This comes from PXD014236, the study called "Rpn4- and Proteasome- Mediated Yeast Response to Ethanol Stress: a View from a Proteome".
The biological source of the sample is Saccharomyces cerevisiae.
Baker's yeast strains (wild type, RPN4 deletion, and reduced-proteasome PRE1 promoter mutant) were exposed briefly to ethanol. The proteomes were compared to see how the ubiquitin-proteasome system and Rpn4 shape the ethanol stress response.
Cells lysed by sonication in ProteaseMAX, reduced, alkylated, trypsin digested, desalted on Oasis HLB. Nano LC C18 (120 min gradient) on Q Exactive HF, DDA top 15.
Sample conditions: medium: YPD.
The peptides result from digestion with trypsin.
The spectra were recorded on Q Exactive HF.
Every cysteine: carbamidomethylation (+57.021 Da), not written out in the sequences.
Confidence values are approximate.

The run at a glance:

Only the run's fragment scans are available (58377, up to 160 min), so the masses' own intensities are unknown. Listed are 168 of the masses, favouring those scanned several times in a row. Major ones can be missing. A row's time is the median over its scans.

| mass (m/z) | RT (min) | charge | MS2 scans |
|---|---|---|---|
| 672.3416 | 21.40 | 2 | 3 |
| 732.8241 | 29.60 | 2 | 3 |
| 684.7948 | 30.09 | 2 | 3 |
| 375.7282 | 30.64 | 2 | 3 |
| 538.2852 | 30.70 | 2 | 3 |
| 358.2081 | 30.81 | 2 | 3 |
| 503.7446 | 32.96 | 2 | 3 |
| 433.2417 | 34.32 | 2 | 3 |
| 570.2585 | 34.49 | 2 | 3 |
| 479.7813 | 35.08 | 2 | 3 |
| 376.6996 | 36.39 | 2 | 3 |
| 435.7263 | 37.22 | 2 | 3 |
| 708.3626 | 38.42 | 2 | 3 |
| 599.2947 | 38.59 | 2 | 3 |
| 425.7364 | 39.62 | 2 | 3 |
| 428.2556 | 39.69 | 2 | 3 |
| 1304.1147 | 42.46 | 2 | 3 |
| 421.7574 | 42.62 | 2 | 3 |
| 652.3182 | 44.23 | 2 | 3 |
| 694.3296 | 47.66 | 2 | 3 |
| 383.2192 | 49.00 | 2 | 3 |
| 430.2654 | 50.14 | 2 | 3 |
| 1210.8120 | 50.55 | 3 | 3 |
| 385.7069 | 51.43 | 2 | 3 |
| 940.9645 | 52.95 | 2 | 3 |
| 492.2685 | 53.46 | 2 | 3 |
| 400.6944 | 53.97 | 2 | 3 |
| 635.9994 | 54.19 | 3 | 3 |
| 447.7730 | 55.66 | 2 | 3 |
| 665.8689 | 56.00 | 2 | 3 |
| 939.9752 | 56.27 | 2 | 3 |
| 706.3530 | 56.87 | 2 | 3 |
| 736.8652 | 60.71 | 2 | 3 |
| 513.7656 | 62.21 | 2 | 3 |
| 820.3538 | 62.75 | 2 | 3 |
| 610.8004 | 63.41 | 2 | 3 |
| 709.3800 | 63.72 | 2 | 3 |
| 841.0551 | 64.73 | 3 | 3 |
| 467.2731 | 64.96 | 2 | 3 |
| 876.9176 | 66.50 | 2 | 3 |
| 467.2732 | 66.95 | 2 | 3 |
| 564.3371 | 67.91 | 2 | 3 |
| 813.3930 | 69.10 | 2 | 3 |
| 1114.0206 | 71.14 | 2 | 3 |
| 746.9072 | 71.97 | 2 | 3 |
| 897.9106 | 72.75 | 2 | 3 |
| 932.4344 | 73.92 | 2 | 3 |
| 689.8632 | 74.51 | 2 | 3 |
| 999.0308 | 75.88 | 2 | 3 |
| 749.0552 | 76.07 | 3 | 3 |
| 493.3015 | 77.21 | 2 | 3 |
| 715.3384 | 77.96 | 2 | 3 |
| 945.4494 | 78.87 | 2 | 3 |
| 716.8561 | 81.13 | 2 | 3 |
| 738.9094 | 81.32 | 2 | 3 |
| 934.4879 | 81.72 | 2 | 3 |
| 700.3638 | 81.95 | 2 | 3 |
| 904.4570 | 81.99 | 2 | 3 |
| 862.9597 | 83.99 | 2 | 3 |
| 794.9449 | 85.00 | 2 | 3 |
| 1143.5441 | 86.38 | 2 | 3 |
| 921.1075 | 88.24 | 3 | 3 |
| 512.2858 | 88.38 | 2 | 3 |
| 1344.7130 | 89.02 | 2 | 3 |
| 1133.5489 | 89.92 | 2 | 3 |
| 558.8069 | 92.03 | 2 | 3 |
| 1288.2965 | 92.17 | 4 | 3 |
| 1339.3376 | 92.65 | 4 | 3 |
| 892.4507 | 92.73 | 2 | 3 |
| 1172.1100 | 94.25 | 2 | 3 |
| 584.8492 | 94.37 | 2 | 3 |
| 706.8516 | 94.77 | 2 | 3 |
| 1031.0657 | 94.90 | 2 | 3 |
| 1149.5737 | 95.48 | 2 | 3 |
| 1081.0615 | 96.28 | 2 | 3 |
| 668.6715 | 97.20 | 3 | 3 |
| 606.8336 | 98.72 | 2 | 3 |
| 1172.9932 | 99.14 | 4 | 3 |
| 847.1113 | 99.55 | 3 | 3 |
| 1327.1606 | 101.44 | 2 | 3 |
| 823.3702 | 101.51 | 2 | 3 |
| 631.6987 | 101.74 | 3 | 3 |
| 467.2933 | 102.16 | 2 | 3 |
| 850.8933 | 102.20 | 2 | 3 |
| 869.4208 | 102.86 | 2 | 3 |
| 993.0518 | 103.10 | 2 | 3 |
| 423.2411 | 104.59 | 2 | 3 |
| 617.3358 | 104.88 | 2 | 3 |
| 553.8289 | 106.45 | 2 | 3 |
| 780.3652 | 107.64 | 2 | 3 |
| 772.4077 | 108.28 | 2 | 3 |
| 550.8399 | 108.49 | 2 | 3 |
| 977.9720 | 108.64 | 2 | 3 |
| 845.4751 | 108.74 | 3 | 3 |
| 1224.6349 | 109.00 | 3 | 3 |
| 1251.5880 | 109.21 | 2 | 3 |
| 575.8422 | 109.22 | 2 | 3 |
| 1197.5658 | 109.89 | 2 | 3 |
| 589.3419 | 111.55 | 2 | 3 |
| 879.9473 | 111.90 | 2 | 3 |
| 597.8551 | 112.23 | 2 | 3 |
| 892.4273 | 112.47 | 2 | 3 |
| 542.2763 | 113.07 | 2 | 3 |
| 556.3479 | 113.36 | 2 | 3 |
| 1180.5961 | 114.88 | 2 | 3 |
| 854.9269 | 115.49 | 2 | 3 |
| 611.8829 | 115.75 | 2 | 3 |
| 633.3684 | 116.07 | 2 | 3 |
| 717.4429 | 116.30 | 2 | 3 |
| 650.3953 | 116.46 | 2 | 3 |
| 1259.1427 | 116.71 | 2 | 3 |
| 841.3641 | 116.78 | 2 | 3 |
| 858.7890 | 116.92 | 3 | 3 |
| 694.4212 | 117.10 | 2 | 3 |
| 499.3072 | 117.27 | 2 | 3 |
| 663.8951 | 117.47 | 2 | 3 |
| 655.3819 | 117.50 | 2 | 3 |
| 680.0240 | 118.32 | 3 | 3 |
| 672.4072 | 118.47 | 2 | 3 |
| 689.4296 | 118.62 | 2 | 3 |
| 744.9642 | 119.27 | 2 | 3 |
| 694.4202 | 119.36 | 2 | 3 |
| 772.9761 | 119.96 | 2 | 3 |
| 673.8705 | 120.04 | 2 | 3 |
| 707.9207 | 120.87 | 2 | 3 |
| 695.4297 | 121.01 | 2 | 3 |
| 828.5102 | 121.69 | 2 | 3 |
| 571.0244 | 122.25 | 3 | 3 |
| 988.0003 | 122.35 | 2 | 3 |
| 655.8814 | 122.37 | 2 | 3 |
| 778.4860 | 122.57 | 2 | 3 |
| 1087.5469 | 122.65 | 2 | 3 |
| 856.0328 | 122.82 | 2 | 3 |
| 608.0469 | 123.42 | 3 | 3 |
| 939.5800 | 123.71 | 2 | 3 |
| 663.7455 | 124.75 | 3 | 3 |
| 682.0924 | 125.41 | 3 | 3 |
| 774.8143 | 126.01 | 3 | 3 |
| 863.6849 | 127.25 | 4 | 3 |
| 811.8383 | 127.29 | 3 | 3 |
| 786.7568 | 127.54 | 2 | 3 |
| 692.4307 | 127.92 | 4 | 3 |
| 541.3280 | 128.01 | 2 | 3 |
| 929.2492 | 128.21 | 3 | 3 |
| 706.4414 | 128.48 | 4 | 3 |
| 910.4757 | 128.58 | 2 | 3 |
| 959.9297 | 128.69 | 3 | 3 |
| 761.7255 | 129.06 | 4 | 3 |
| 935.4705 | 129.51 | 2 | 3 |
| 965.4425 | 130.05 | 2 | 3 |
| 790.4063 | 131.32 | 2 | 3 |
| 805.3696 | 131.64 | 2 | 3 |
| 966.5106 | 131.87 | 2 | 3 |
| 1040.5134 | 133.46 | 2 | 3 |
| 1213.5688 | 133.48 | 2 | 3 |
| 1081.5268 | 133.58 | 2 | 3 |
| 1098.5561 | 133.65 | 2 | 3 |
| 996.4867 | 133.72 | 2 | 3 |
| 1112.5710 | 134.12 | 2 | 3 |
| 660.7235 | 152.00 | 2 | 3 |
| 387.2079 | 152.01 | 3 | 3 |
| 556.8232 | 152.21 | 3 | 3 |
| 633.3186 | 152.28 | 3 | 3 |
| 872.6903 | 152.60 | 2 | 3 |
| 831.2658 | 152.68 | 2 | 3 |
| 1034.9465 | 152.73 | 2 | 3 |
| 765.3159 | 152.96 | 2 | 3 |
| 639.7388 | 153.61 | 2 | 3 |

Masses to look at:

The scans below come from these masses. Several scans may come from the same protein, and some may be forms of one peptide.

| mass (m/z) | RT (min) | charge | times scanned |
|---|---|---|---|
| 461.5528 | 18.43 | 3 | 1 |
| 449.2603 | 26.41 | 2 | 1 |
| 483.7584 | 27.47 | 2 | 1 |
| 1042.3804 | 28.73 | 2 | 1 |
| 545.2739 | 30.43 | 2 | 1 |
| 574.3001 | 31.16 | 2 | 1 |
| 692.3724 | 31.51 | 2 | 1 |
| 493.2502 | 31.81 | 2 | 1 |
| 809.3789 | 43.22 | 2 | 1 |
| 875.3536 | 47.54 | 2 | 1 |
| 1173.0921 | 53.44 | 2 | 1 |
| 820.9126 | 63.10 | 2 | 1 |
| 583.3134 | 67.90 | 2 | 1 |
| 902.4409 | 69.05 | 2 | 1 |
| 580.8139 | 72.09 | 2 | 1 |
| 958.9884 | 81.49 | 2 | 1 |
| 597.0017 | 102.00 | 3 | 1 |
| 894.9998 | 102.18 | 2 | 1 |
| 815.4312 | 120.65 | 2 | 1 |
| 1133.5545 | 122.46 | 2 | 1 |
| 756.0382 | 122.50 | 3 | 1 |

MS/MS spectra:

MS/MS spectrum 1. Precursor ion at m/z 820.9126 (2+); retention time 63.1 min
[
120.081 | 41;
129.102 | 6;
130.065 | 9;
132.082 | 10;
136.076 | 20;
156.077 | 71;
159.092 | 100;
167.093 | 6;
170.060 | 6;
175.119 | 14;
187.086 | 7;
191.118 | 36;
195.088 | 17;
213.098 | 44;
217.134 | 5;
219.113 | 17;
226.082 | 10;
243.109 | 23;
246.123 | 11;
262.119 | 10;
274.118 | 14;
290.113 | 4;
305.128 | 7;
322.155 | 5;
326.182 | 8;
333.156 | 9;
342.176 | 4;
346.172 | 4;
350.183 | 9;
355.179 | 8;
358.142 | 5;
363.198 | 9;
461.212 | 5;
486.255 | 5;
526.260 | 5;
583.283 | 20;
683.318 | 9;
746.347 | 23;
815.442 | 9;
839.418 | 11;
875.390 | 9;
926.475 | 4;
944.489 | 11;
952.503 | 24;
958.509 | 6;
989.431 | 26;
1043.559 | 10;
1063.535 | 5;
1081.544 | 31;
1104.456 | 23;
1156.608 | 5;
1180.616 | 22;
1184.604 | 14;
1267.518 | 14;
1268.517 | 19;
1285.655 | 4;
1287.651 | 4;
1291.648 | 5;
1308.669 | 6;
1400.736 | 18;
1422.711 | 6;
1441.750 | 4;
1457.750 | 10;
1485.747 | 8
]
Assignments:
- 156.077: y1 +H
- 213.098: y2 +G
- 326.182: y3 +L
- 683.318: y6 +PEM
- 839.418: y7 +R
- 952.503: y8 +I
- 1081.544: y9 +E
- 1180.616: y10 +V
- 1308.669: y11 +Q
- 1422.711: y12 +N
- 219.113: b2 +AF
- 333.156: b3 +N
- 461.212: b4 +Q
- 958.509: b8
- 1184.604: b10 +PE
- 1485.747: b13 +MLG
- 195.088: y2-H2O
- 1063.535: y9-H2O
- 1291.648: y11-NH3
- 191.118: a2
- 1156.608: a10
- 1457.750: a13
- 243.109: int NQ
- 262.119: int FN
- 342.176: int NQV
- 358.142: int PEM
- 120.081: Imm-F
Peptide candidates:
1. AFNQVEIRPEMLGH (0.99)
Source protein: Small ribosomal subunit protein uS19 (RPS15, Q01855)

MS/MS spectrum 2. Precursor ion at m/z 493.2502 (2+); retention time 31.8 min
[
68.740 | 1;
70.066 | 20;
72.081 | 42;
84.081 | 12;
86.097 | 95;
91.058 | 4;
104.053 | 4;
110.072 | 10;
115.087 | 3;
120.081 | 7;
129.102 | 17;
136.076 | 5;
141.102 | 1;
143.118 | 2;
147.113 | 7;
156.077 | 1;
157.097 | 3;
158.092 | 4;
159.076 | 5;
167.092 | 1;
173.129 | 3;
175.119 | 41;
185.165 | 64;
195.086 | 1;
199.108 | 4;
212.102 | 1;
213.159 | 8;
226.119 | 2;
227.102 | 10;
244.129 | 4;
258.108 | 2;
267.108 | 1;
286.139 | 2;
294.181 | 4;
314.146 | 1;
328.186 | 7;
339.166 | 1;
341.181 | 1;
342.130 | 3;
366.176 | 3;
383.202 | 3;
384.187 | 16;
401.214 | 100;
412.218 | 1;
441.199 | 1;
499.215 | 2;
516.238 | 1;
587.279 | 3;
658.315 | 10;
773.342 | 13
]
Assignments:
- 175.119: y1 +R
- 401.214: y3 +PE
- 516.238: y4 +D
- 587.279: y5 +A
- 658.315: y6 +A
- 773.342: y7 +D
- 213.159: b2 +LV
- 328.186: b3 +D
- 158.092: y1-NH3
- 383.202: y3-H2O
- 384.187: y3-NH3
- 499.215: y4-NH3
- 185.165: a2
- 199.108: int PE-CO
- 227.102: int PE
- 258.108: int DAA
- 286.139: int VDA
- 342.130: int DPE
- 70.066: Imm-P
- 72.081: Imm-V
- 86.097: Imm-L/I
Peptide candidates:
1. LVDAADPER (0.99)
Source protein: Small COPII coat GTPase SAR1 (SAR1, P20606)

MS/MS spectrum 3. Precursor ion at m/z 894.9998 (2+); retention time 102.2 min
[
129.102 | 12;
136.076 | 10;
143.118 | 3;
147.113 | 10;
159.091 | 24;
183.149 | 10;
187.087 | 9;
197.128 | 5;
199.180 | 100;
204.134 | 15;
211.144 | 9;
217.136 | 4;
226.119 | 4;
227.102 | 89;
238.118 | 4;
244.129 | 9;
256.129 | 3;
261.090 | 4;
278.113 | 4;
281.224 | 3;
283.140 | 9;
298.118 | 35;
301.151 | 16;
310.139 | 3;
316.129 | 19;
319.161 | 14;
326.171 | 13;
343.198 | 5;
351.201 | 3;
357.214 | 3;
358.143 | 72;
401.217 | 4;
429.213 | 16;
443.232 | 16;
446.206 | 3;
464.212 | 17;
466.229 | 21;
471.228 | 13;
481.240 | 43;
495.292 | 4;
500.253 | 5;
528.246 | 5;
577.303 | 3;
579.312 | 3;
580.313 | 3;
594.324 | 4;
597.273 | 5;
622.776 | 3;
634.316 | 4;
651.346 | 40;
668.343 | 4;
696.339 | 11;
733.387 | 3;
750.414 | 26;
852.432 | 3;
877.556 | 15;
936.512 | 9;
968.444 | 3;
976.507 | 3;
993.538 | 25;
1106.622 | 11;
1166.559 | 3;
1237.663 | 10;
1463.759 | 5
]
Assignments:
- 147.113: y1 +K
- 204.134: y2 +G
- 481.240: y4 +YN
- 594.324: y5 +I
- 651.346: y6 +G
- 750.414: y7 +V
- 936.512: y9 +SV
- 993.538: y10 +G
- 1106.622: y11 +I
- 1237.663: y12 +M
- 1463.759: y14 +PE
- 129.102: y1-H2O
- 301.151: y3-NH3
- 464.212: y4-NH3
- 577.303: y5-NH3
- 634.316: y6-NH3
- 733.387: y7-NH3
- 976.507: y10-NH3
- 199.180: a2
- 197.128: int VP
- 226.119: int GSV-H2O
- 227.102: int PE
- 244.129: int GSV
- 261.090: int EM
- 278.113: int YN
- 326.171: int VPE
- 343.198: int GSVV
- 357.214: int IGSV
- 358.143: int PEM
- 471.228: int PEMI
- 528.246: int PEMIG
- 136.076: Imm-Y
Peptide candidates:
1. IIVPEMIGSVVGIYNGK (0.99)
Source protein: Small ribosomal subunit protein uS19 (RPS15, Q01855)

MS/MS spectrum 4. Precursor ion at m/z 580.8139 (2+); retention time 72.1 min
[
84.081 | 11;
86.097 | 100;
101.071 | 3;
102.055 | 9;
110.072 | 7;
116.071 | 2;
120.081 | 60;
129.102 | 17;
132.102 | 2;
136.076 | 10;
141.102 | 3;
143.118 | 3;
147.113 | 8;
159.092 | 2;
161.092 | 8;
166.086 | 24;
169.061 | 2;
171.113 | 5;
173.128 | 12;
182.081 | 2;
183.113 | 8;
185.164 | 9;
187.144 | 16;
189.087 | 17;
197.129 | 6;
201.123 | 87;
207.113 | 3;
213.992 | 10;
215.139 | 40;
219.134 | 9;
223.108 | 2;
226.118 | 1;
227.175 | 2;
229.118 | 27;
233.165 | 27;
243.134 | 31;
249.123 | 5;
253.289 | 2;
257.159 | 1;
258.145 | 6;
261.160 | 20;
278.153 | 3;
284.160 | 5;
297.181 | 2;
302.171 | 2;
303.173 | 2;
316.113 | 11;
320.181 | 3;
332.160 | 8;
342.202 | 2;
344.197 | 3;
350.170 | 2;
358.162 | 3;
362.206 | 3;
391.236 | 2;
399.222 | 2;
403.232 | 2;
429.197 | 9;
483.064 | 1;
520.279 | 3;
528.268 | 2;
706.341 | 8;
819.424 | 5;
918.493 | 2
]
Assignments:
- 147.113: y1 +K
- 278.153: y2 +M
- 391.236: y3 +L
- 520.279: y4 +E
- 706.341: y6 +AD
- 819.424: y7 +I
- 918.493: y8 +V
- 243.134: b2 +LE
- 342.202: b3 +V
- 129.102: y1-H2O
- 215.139: a2
- 316.113: int ADE
- 358.162: int DEL
- 399.222: int VIAD
- 429.197: int IADE
- 84.081: Imm-K-NH3
- 86.097: Imm-L/I
- 102.055: Imm-E
Peptide candidates:
1. LEVIADELMK (0.99)
Source protein: Imitation switch two complex protein 1 (ITC1, P53125)

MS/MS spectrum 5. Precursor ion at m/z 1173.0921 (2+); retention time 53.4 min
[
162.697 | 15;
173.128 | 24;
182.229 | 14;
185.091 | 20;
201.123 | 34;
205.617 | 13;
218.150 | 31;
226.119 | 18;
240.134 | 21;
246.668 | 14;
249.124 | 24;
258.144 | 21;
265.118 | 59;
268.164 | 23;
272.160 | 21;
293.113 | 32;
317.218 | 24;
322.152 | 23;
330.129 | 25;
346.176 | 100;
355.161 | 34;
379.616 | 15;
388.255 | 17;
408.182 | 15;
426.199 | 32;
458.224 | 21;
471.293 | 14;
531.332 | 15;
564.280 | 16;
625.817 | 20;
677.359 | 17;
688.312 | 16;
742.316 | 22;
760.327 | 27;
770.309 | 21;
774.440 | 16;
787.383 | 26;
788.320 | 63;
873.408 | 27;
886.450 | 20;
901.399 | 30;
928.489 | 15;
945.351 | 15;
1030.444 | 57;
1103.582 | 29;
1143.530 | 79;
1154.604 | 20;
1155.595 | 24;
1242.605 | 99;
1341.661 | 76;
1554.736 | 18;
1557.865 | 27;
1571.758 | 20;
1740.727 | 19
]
Assignments:
- 218.150: y2 +AK
- 317.218: y3 +V
- 388.255: y4 +A
- 774.440: y7 +KEE
- 1103.582: y10 +VTE
- 1557.865: y14
- 293.113: b2 +YE
- 788.320: b7
- 901.399: b8 +I
- 1030.444: b9 +E
- 1143.530: b10 +L
- 1242.605: b11 +V
- 1341.661: b12 +V
- 1571.758: b14 +TE
- 201.123: y2-NH3
- 886.450: y8-NH3
- 770.309: b7-H2O
- 265.118: a2
- 760.327: a7
- 873.408: a8
- 185.091: int SP
- 240.134: int EK-H2O
- 258.144: int EK
- 322.152: int PSH
- 330.129: int EEA
- 458.224: int KEEA
- 564.280: int PSHIE
- 677.359: int PSHIEL
Peptide candidates:
1. YESSPSHIELVVTEKEEAVAK (0.99)
Source protein: Large ribosomal subunit protein uL22A (RPL17A, P05740) (or a close relative)

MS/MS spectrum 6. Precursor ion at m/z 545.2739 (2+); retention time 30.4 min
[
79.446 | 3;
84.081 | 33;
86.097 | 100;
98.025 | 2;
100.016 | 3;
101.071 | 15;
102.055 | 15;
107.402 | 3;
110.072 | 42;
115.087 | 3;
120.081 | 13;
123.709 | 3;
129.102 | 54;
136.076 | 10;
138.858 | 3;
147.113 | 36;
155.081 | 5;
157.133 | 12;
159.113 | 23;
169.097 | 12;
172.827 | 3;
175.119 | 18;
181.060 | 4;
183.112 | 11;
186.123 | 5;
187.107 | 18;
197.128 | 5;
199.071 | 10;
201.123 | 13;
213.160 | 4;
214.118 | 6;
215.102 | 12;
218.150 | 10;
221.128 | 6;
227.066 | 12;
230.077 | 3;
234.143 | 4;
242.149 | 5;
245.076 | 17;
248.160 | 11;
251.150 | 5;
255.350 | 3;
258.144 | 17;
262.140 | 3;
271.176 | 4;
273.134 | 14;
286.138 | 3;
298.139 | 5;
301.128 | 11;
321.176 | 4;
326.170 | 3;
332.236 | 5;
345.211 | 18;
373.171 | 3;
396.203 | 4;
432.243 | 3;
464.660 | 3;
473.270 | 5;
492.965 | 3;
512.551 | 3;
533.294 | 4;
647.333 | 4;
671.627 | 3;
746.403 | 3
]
Assignments:
- 147.113: y1 +K
- 248.160: y2 +T
- 345.211: y3 +P
- 432.243: y4 +S
- 533.294: y5 +T
- 746.403: y7 +NV
- 245.076: b2 +ED
- 129.102: y1-H2O
- 258.144: y5-H2O^2+
- 227.066: b2-H2O
- 102.055: a1
- 84.081: Imm-K-NH3
Peptide candidates:
1. EDVNVTSPTK (0.99)
Source protein: Vacuolar protein sorting-associated protein 41 (VPS41, P38959)

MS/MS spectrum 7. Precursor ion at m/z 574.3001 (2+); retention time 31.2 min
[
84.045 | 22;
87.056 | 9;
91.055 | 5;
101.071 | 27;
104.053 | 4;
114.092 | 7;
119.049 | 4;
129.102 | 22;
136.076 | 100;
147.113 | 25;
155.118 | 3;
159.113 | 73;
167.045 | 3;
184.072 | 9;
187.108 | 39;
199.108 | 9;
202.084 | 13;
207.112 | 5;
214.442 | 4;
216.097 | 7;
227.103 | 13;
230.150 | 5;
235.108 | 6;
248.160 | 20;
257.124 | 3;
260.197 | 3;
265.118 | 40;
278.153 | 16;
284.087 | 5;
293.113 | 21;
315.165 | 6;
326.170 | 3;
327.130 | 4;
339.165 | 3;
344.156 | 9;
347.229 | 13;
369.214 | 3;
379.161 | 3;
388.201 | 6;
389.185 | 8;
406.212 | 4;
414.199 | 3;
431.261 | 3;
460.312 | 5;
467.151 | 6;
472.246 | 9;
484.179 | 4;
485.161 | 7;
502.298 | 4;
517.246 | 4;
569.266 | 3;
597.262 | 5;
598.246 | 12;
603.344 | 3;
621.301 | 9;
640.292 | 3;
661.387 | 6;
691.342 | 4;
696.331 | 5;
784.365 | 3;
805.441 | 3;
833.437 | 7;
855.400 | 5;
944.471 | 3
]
Assignments:
- 147.113: y1 +K
- 248.160: y2 +T
- 347.229: y3 +V
- 460.312: y4 +L
- 661.387: y6 +SN
- 833.437: y8 +GD
- 187.108: b2 +SV
- 315.165: b3 +Q
- 129.102: y1-H2O
- 230.150: y2-H2O
- 944.471: y9-NH3
- 472.246: y9-H2O^2+
- 159.113: a2
- 84.045: Imm-Q-NH3
- 87.056: Imm-N
- 101.071: Imm-Q
Peptide candidates:
1. SVQGDSNLVTK (0.99)
Source protein: tRNA (guanine-N(7)-)-methyltransferase non-catalytic subunit TRM82 (TRM82, Q03774)

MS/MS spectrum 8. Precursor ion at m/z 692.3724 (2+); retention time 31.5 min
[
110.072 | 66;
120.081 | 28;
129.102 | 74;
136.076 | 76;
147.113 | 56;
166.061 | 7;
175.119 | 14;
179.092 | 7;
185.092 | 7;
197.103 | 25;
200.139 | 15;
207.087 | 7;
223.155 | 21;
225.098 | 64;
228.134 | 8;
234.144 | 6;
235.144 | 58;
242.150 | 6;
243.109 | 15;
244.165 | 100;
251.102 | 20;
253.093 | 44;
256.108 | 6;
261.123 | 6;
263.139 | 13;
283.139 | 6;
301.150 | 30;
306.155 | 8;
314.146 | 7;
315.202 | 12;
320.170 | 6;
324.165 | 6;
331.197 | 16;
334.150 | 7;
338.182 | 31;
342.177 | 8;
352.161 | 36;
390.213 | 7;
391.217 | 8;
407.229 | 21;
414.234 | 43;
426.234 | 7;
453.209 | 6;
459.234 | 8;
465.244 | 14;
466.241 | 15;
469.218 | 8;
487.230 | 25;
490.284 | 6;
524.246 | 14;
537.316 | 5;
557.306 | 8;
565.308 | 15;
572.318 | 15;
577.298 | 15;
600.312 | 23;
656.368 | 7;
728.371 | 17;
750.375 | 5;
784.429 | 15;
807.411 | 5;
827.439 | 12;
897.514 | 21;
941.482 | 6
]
Assignments:
- 147.113: y1 +K
- 244.165: y2 +P
- 315.202: y3 +A
- 557.306: y5 +NQ
- 656.368: y6 +V
- 784.429: y7 +Q
- 897.514: y8 +I
- 263.139: b2 +YV
- 487.230: b4 +SH
- 600.312: b5 +I
- 728.371: b6 +Q
- 827.439: b7 +V
- 941.482: b8 +N
- 129.102: y1-H2O
- 426.234: y4-NH3
- 469.218: b4-H2O
- 235.144: a2
- 459.234: a4
- 572.318: a5
- 197.103: int SH-CO
- 200.139: int QV-CO
- 207.087: int SH-H2O
- 225.098: int SH
- 228.134: int QV
- 242.150: int IQ
- 243.109: int NQ
- 306.155: int VSH-H2O
- 314.146: int NQA
- 320.170: int SHI-H2O
- 324.165: int VSH
- 338.182: int SHI
- 342.177: int QVN
- 466.241: int SHIQ
- 110.072: Imm-H
- 136.076: Imm-Y
Peptide candidates:
1. YVSHIQVNQAPK (0.99)
Source protein: Large ribosomal subunit protein uL22A (RPL17A, P05740) (or a close relative)

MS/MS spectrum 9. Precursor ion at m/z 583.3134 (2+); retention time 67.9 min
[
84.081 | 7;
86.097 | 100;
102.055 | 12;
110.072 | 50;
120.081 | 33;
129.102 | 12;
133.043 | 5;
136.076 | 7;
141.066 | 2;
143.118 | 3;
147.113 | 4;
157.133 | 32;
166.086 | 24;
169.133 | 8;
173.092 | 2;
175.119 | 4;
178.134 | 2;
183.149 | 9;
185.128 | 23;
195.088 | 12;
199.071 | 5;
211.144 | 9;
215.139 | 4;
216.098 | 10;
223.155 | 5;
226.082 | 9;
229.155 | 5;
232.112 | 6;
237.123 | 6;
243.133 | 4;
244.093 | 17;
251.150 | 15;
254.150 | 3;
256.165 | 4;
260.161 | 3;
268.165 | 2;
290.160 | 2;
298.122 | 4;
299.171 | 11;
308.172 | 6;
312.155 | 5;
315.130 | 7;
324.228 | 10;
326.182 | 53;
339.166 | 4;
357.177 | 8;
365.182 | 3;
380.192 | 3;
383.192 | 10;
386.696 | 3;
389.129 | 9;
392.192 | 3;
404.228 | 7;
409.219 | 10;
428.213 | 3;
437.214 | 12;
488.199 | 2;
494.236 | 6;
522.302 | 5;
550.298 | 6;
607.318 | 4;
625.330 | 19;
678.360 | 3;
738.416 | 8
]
Assignments:
- 326.182: y3 +HGL
- 625.330: y6 +GEL
- 738.416: y7 +L
- 185.128: b2 +LA
- 299.171: b3 +N
- 428.213: b4 +E
- 308.172: y3-H2O
- 550.298: y5-H2O
- 607.318: y6-H2O
- 157.133: a2
- 195.088: int HG
- 215.139: int EL-CO
- 216.098: int NE-CO
- 223.155: int LH-CO
- 226.082: int NE-H2O
- 243.133: int EL
- 244.093: int NE
- 251.150: int LH
- 315.130: int ANE
- 339.166: int NEL-H2O
- 357.177: int NEL
- 380.192: int ELH
- 437.214: int GELH
- 86.097: Imm-L/I
- 102.055: Imm-E
- 110.072: Imm-H
Peptide candidates:
1. LANELGELHGL (0.98)
Source protein: Ribosomal RNA-processing protein 1 (RRP1, P35178)

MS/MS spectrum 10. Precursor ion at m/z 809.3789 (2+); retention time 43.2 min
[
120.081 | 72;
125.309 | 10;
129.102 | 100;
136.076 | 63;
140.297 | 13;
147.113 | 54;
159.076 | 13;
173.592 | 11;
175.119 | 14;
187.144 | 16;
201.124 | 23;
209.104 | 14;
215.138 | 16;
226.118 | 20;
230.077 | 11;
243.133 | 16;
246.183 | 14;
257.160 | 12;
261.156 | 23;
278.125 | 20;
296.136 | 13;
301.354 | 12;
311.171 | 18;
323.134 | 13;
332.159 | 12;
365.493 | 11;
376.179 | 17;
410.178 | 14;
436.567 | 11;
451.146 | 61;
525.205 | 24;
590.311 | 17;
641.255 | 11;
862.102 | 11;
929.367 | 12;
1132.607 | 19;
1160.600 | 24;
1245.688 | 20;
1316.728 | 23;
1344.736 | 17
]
Assignments:
- 147.113: y1 +K
- 261.156: y2 +N
- 376.179: y3 +D
- 590.311: y5 +TL
- 159.076: b2 +SA
- 296.136: b3 +H
- 410.178: b4 +N
- 525.205: b5 +D
- 929.367: b8 +EFQ
- 129.102: y1-H2O
- 278.125: b3-H2O
- 120.081: Imm-F
Peptide candidates:
1. SAHNDEFQVTLDNK (0.99)
Source protein: tRNA (guanine-N(7)-)-methyltransferase non-catalytic subunit TRM82 (TRM82, Q03774)

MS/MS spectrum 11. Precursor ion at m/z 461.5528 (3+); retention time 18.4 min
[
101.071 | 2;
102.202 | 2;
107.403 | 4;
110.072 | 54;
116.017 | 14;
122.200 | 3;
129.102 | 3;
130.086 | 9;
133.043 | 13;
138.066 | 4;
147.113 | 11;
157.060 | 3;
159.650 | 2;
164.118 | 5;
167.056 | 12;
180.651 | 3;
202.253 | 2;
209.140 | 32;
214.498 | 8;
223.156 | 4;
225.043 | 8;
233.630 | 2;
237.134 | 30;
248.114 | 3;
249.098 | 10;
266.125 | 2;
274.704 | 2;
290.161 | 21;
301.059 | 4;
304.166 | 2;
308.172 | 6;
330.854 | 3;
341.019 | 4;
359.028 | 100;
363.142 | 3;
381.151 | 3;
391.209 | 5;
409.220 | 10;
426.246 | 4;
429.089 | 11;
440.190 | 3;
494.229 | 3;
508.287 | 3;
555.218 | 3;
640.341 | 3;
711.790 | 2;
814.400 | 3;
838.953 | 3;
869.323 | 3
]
Assignments:
- 147.113: y1 +K
- 640.341: y5
- 814.400: y7 +SS
- 237.134: b2 +HV
- 308.172: b3 +A
- 409.220: b4 +T
- 129.102: y1-H2O
- 130.086: y1-NH3
- 508.287: y4-NH3
- 290.161: b3-H2O
- 391.209: b4-H2O
- 209.140: a2
- 266.125: int QH
- 381.151: int DQH
- 101.071: Imm-Q
- 110.072: Imm-H
- 133.043: Imm-C(cam)
Peptide candidates:
1. HVATCSSDQHIK (0.99)
Source protein: Nucleoporin SEH1 (SEH1, P53011)

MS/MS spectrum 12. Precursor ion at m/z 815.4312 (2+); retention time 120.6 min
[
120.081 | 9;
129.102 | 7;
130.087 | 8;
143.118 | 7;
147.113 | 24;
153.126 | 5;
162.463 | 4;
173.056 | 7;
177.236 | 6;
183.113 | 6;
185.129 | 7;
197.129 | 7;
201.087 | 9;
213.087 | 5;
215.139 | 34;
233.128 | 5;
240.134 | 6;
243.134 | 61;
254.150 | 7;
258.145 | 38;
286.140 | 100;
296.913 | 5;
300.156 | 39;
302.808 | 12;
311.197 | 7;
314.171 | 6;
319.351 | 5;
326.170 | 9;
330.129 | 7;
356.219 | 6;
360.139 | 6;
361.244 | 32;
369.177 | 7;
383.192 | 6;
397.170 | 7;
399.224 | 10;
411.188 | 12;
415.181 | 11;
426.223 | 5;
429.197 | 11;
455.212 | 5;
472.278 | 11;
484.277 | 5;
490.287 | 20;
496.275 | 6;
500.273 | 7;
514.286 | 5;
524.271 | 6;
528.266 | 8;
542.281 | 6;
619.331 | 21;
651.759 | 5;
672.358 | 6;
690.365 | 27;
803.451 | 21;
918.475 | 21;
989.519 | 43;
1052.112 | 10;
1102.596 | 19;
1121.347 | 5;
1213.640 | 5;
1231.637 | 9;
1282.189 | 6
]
Assignments:
- 147.113: y1 +K
- 361.244: y3 +TL
- 490.287: y4 +E
- 619.331: y5 +E
- 690.365: y6 +A
- 803.451: y7 +L
- 918.475: y8 +D
- 989.519: y9 +A
- 1102.596: y10 +L
- 1231.637: y11 +E
- 173.056: b2 +DG
- 286.140: b3 +I
- 399.224: b4 +L
- 528.266: b5 +E
- 129.102: y1-H2O
- 130.087: y1-NH3
- 472.278: y4-H2O
- 672.358: y6-H2O
- 1213.640: y11-H2O
- 258.145: a3
- 500.273: a5
- 185.129: int LA
- 197.129: int TL-H2O
- 201.087: int AE
- 215.139: int TL
- 243.134: int LE
- 300.156: int LAD
- 314.171: int ELA
- 330.129: int AEE
- 356.219: int ILE
- 360.139: int EET
- 429.197: int ELAD
Peptide candidates:
1. DGILELADLAEETLK (0.99)
Source protein: Nucleoporin NUP42 (NUP42, P49686)

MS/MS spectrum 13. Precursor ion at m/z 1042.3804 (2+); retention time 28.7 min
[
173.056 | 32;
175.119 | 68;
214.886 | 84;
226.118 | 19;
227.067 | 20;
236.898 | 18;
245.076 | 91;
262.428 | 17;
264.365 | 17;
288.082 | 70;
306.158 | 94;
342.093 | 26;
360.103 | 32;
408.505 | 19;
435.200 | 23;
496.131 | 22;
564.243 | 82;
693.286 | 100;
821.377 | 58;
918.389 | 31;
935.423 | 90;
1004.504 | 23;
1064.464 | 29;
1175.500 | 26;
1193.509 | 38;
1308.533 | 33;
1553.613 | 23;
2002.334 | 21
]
Assignments:
- 175.119: y1 +R
- 306.158: y2 +M
- 435.200: y3 +E
- 564.243: y4 +E
- 693.286: y5 +E
- 821.377: y6 +K
- 935.423: y7 +N
- 1064.464: y8 +E
- 1193.509: y9 +E
- 1308.533: y10 +D
- 173.056: b2 +DG
- 288.082: b3 +D
- 918.389: y7-NH3
- 1175.500: y9-H2O
- 227.067: int DE-H2O
- 245.076: int DE
- 342.093: int DED-H2O
- 360.103: int DED
Peptide candidates:
1. DGDEDDEDEENKEEEMR (0.99)
Source protein: Ribosomal RNA-processing protein 1 (RRP1, P35178)

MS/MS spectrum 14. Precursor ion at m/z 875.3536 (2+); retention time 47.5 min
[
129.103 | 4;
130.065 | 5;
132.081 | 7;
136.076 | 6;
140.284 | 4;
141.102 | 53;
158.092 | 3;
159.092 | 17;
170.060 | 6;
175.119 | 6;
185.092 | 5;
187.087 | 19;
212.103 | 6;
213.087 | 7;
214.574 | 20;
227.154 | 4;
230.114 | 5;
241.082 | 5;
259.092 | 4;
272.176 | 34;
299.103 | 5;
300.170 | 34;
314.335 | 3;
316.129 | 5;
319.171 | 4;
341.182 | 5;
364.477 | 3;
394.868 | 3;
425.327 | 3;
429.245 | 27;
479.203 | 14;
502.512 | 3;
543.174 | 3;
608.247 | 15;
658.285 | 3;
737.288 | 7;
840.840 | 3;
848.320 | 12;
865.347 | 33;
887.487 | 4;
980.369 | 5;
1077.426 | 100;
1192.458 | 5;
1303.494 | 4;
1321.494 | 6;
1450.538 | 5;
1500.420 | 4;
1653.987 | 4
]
Assignments:
- 175.119: y1 +R
- 319.171: y3 +SG
- 479.203: y4 +C
- 608.247: y5 +E
- 737.288: y6 +E
- 865.347: y7 +Q
- 980.369: y8 +D
- 1077.426: y9 +P
- 1192.458: y10 +D
- 1321.494: y11 +E
- 1450.538: y12 +E
- 300.170: b2 +LW
- 158.092: y1-NH3
- 848.320: y7-NH3
- 1303.494: y11-H2O
- 272.176: a2
- 185.092: int DP-CO
- 213.087: int DP
- 241.082: int EE-H2O
- 259.092: int EE
- 316.129: int WE
- 159.092: Imm-W
Peptide candidates:
1. LWEEDPDQEECSGR (0.98)
Source protein: Nucleoporin SEH1 (SEH1, P53011)

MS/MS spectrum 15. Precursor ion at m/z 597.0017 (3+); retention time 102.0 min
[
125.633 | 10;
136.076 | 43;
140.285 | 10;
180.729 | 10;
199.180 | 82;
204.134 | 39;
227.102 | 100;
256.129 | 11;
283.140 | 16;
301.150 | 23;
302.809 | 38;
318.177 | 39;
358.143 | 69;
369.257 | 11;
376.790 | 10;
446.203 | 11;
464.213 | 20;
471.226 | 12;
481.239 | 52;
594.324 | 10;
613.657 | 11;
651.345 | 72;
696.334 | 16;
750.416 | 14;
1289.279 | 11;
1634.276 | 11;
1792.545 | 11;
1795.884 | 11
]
Same neutral mass as scan 3, at another charge and at about the same time. Recurring here: that scan's y2, y4, y5, y6 and y7.
Assignments:
- 204.134: y2 +GK
- 318.177: y3 +N
- 481.239: y4 +Y
- 594.324: y5 +I
- 651.345: y6 +G
- 750.416: y7 +V
- 301.150: y3-NH3
- 464.213: y4-NH3
- 199.180: a2
- 227.102: int PE
- 358.143: int PEM
- 471.226: int PEMI
- 136.076: Imm-Y
Peptide candidates:
1. IIVPEMIGSVVGIYNGK (0.90)
Source protein: Small ribosomal subunit protein uS19 (RPS15, Q01855)

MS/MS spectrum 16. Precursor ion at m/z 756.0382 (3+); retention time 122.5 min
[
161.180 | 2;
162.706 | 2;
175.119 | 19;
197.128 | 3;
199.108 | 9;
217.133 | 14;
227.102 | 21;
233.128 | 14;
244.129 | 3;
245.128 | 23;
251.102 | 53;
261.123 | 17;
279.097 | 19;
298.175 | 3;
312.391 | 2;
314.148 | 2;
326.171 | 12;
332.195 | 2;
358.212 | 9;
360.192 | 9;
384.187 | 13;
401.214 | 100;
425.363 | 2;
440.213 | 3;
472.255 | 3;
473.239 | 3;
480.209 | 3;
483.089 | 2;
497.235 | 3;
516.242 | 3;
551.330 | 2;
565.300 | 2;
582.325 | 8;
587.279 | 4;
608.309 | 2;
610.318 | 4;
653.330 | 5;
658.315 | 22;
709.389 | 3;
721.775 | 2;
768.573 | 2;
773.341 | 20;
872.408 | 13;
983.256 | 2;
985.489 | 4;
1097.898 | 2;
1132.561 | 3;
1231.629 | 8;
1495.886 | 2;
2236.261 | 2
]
Compared with scan 2, this peptide measures about 1280.61 Da heavier. Recurring here: scan 2's y1, y3, y4, y5, y6 and y7.
Assignments:
- 175.119: y1 +R
- 401.214: y3 +PE
- 516.242: y4 +D
- 587.279: y5 +A
- 658.315: y6 +A
- 773.341: y7 +D
- 872.408: y8 +V
- 985.489: y9 +L
- 1132.561: y10 +F
- 1231.629: y11 +V
- 279.097: b2 +DY
- 384.187: y3-NH3
- 251.102: a2
- 199.108: int PE-CO
- 217.133: int FP-CO
- 227.102: int PE
- 245.128: int FP
- 326.171: int PEV
- 440.213: int PEVN
- 473.239: int FPEV
- 497.235: int PEVNG
- 610.318: int PEVNGI
Peptide candidates:
1. DYFPEVNGIVFLVDAADPER (0.99)
Source protein: Small COPII coat GTPase SAR1 (SAR1, P20606)

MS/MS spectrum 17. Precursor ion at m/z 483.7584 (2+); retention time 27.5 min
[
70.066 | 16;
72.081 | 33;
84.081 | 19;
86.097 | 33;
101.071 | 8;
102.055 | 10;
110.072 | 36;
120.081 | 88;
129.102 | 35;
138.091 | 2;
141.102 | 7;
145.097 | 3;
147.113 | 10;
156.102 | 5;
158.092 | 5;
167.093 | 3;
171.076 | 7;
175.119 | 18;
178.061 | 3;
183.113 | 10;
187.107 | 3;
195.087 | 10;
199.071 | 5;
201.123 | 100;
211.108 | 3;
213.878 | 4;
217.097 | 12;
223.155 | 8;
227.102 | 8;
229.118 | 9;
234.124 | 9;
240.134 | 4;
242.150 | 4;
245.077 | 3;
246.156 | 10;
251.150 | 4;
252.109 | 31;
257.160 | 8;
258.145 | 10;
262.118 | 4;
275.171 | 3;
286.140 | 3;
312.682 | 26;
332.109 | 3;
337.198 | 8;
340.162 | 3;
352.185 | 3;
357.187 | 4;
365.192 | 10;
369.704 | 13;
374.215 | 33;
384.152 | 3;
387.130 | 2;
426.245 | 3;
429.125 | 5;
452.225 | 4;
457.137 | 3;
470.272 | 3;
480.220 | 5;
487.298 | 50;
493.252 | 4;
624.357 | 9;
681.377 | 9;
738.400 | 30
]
Assignments:
- 175.119: y1 +R
- 246.156: y2 +A
- 374.215: y3 +Q
- 487.298: y4 +I
- 624.357: y5 +H
- 312.682: y5^2+
- 681.377: y6 +G
- 738.400: y7 +G
- 369.704: y7^2+
- 426.245: y8^2+ +L
- 229.118: b2 +DL
- 286.140: b3 +G
- 480.220: b5 +GH
- 158.092: y1-NH3
- 357.187: y3-NH3
- 470.272: y4-NH3
- 211.108: b2-H2O
- 201.123: a2
- 258.145: a3
- 452.225: a5
- 167.093: int GH-CO
- 195.087: int GH
- 223.155: int HI-CO
- 242.150: int IQ
- 251.150: int HI
- 252.109: int GGH
- 365.192: int LGGH
- 86.097: Imm-L/I
- 101.071: Imm-Q
- 110.072: Imm-H
Peptide candidates:
1. DLGGHIQAR (0.99)
Source protein: Small COPII coat GTPase SAR1 (SAR1, P20606)

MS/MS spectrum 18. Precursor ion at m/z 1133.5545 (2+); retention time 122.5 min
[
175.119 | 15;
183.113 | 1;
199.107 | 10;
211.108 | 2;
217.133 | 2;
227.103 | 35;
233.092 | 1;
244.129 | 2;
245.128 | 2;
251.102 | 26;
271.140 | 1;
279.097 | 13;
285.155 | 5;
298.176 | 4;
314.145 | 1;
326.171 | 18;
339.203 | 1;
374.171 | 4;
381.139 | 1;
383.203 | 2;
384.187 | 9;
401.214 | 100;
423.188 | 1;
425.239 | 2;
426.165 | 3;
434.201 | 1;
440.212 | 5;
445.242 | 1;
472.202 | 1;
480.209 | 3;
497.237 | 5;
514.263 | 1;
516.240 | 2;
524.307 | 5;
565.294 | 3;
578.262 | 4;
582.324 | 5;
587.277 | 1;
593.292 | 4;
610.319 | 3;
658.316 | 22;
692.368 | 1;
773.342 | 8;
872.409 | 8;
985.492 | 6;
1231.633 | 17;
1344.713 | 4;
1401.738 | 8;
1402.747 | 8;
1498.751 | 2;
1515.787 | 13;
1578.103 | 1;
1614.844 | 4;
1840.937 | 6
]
The same neutral mass as scan 16, in a different charge state and at about the same time. Recurring here: scan 16's y3, y4, y5, y6, y7, y8, y9 and y11.
Assignments:
- 175.119: y1 +R
- 401.214: y3 +PE
- 516.240: y4 +D
- 587.277: y5 +A
- 658.316: y6 +A
- 773.342: y7 +D
- 872.409: y8 +V
- 985.492: y9 +L
- 1231.633: y11 +VF
- 1344.713: y12 +I
- 1401.738: y13 +G
- 1515.787: y14 +N
- 1614.844: y15 +V
- 1840.937: y17 +PE
- 279.097: b2 +DY
- 426.165: b3 +F
- 383.203: y3-H2O
- 384.187: y3-NH3
- 692.368: y13-H2O^2+
- 1498.751: y14-NH3
- 251.102: a2
- 199.107: int PE-CO
- 217.133: int FP-CO
- 227.103: int PE
- 245.128: int FP
- 271.140: int VNG
- 285.155: int NGI
- 326.171: int PEV
- 374.171: int FPE
- 440.212: int PEVN
- 497.237: int PEVNG
- 610.319: int PEVNGI
- 1402.747: y13 iso1
Peptide candidates:
1. DYFPEVNGIVFLVDAADPER (0.99)
Source protein: Small COPII coat GTPase SAR1 (SAR1, P20606)

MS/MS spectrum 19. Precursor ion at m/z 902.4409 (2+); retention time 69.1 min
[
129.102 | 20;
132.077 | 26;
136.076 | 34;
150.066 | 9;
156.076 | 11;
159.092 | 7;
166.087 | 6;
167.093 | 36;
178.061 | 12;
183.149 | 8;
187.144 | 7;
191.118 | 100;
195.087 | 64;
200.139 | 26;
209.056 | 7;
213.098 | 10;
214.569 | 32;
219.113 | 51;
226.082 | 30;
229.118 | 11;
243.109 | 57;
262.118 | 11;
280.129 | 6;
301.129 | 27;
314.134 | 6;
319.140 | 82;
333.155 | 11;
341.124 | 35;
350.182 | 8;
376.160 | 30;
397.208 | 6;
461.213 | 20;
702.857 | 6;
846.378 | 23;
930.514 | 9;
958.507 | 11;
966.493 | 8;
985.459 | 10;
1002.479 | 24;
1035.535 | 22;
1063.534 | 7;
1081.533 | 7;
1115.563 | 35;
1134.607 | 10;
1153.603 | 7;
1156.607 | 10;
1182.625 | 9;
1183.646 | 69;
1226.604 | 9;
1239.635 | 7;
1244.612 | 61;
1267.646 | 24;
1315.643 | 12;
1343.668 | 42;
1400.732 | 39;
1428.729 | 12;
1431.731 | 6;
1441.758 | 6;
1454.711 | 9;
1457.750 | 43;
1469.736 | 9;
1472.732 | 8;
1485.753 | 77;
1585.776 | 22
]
Relative to scan 1, this peptide measures about 163.06 Da heavier. Recurring here: that scan's b2, b3, b4, b8 and b13. Moved by the same mass: that scan's y1 to 319.140 (y2 here), y2 to 376.160 (y3 here), y6 to 846.378 (y7 here), y7 to 1002.479 (y8 here), y8 to 1115.563 (y9 here).
Assignments:
- 319.140: y2 +HY
- 376.160: y3 +G
- 846.378: y7
- 1002.479: y8 +R
- 1115.563: y9 +I
- 1244.612: y10 +E
- 1343.668: y11 +V
- 1585.776: y13 +NQ
- 219.113: b2 +AF
- 333.155: b3 +N
- 461.213: b4 +Q
- 958.507: b8
- 1315.643: b11 +PEM
- 1428.729: b12 +L
- 1485.753: b13 +G
- 301.129: y2-H2O
- 985.459: y8-NH3
- 1226.604: y10-H2O
- 1454.711: y12-NH3
- 191.118: a2
- 930.514: a8
- 1400.732: a12
- 1457.750: a13
- 167.093: int GH-CO
- 195.087: int GH
- 229.118: int VE
- 243.109: int NQ
- 262.118: int FN
- 136.076: Imm-Y
Peptide candidates:
1. AFNQVEIRPEMLGHY (0.99)
Source protein: Small ribosomal subunit protein uS19 (RPS15, Q01855)

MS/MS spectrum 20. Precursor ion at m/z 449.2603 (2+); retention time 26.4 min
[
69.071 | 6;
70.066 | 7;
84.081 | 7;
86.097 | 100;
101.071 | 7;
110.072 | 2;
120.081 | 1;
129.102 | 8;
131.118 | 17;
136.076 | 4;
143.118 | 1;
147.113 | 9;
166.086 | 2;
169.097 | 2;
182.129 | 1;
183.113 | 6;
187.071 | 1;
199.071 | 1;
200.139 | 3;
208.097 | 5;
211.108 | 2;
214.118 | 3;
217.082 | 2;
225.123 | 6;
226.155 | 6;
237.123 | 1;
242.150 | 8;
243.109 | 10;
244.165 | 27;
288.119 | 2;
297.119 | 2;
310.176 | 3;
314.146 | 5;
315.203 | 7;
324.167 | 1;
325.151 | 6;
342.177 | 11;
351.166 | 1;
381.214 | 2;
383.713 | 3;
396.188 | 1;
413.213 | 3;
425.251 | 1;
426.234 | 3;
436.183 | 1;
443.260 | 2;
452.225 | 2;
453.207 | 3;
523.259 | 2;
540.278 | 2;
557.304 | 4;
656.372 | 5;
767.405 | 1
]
Against scan 8, this peptide measures about 486.22 Da lighter. The peaks in common include that scan's y1, y2, y3, y5 and y6. Moved by the same mass: scan 8's b6 to 242.150 (b2 here).
Assignments:
- 147.113: y1 +K
- 244.165: y2 +P
- 315.203: y3 +A
- 443.260: y4 +Q
- 557.304: y5 +N
- 656.372: y6 +V
- 242.150: b2 +IQ
- 129.102: y1-H2O
- 226.155: y2-H2O
- 425.251: y4-H2O
- 426.234: y4-NH3
- 540.278: y5-NH3
- 767.405: y7-NH3
- 225.123: b2-NH3
- 169.097: int AP
- 214.118: int VN
- 243.109: int NQ
- 314.146: int NQA
- 342.177: int QVN
- 413.213: int VNQA
- 70.066: Imm-P
- 84.081: Imm-K-NH3
- 86.097: Imm-L/I
- 101.071: Imm-Q
Peptide candidates:
1. IQVNQAPK (0.99)
Source protein: Large ribosomal subunit protein uL22A (RPL17A, P05740) (or a close relative)

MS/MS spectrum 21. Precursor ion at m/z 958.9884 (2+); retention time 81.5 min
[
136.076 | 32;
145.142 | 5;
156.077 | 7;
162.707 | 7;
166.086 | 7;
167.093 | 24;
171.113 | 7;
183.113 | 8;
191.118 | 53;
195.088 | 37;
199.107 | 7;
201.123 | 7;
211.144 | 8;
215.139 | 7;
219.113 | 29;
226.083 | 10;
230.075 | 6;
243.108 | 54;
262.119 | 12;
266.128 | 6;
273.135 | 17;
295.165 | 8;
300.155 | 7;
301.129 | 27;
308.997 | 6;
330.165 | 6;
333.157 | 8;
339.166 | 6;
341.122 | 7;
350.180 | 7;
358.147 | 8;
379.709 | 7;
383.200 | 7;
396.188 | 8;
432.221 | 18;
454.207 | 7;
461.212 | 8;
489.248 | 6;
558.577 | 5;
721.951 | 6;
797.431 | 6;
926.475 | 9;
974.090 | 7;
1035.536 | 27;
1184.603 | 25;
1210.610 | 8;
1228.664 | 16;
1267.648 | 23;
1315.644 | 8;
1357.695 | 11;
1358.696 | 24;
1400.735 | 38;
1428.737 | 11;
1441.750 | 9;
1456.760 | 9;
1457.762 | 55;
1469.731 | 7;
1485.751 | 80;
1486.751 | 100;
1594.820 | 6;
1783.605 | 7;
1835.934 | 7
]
Relative to scan 19, this peptide measures about 113.09 Da heavier. The peaks in common include scan 19's b2, b3, b4, b11, b12 and b13. Moved by the same mass: scan 19's y3 to 489.248 (y4 here), y9 to 1228.664 (y10 here), y10 to 1357.695 (y11 here), y11 to 1456.760 (y12 here).
Assignments:
- 295.165: y2 +YL
- 432.221: y3 +H
- 489.248: y4 +G
- 1228.664: y10
- 1357.695: y11 +E
- 1456.760: y12 +V
- 219.113: b2 +AF
- 333.157: b3 +N
- 461.212: b4 +Q
- 1184.603: b10
- 1315.644: b11 +M
- 1428.737: b12 +L
- 1485.751: b13 +G
- 191.118: a2
- 1400.735: a12
- 1457.762: a13
- 136.076: Imm-Y
- 1486.751: b13 iso1
Peptide candidates:
1. AFNQVEIRPEMLGHYL (0.99)
Source protein: Small ribosomal subunit protein uS19 (RPS15, Q01855)

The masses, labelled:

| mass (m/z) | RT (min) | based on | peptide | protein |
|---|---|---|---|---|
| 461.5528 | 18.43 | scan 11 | HVATCSSDQHIK | SEH1 |
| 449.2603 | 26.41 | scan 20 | IQVNQAPK | RPL17A (or a close relative) |
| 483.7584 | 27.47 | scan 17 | DLGGHIQAR | SAR1 |
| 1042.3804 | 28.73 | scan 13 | DGDEDDEDEENKEEEMR | RRP1 |
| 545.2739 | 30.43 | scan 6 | EDVNVTSPTK | VPS41 |
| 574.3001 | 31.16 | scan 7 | SVQGDSNLVTK | TRM82 |
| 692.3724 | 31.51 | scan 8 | YVSHIQVNQAPK | RPL17A (or a close relative) |
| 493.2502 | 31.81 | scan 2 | LVDAADPER | SAR1 |
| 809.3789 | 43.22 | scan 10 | SAHNDEFQVTLDNK | TRM82 |
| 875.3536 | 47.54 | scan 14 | LWEEDPDQEECSGR | SEH1 |
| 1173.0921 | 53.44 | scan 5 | YESSPSHIELVVTEKEEAVAK | RPL17A (or a close relative) |
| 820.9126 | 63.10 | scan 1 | AFNQVEIRPEMLGH | RPS15 |
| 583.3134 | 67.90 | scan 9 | LANELGELHGL | RRP1 |
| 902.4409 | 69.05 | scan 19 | AFNQVEIRPEMLGHY | RPS15 |
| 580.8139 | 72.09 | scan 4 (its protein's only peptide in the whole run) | LEVIADELMK | ITC1 (rests on one peptide) |
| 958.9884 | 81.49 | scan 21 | AFNQVEIRPEMLGHYL | RPS15 |
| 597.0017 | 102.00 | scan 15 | IIVPEMIGSVVGIYNGK | RPS15 |
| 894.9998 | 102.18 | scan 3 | IIVPEMIGSVVGIYNGK | RPS15 |
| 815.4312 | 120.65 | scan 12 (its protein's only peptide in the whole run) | DGILELADLAEETLK | NUP42 (rests on one peptide) |
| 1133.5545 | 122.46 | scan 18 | DYFPEVNGIVFLVDAADPER | SAR1 |
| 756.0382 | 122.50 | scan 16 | DYFPEVNGIVFLVDAADPER | SAR1 |

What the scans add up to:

- Scans 1, 3, 15, 19 and 21: 4 peptides of Small ribosomal subunit protein uS19 (RPS15, Q01855). These scans cover residues 84-116 of its 142 residues.
- Scans 2, 16, 17 and 18: 3 peptides of Small COPII coat GTPase SAR1 (SAR1, P20606). These scans cover residues 73-81 and 86-105 of its 190 residues.
- Scans 5, 8 and 20: 3 peptides of Large ribosomal subunit protein uL22A (RPL17A, P05740). These scans cover residues 113-124 and 139-159 of its 184 residues. Each could also come from a close relative.
- Scans 7 and 10: 2 peptides of tRNA (guanine-N(7)-)-methyltransferase non-catalytic subunit TRM82 (TRM82, Q03774). These scans cover residues 361-374 and 413-423 of its 444 residues.
- Scans 9 and 13: 2 peptides of Ribosomal RNA-processing protein 1 (RRP1, P35178). These scans cover residues 65-75 and 187-203 of its 278 residues.
- Scans 11 and 14: 2 peptides of Nucleoporin SEH1 (SEH1, P53011). These scans cover residues 23-34 and 83-96 of its 349 residues.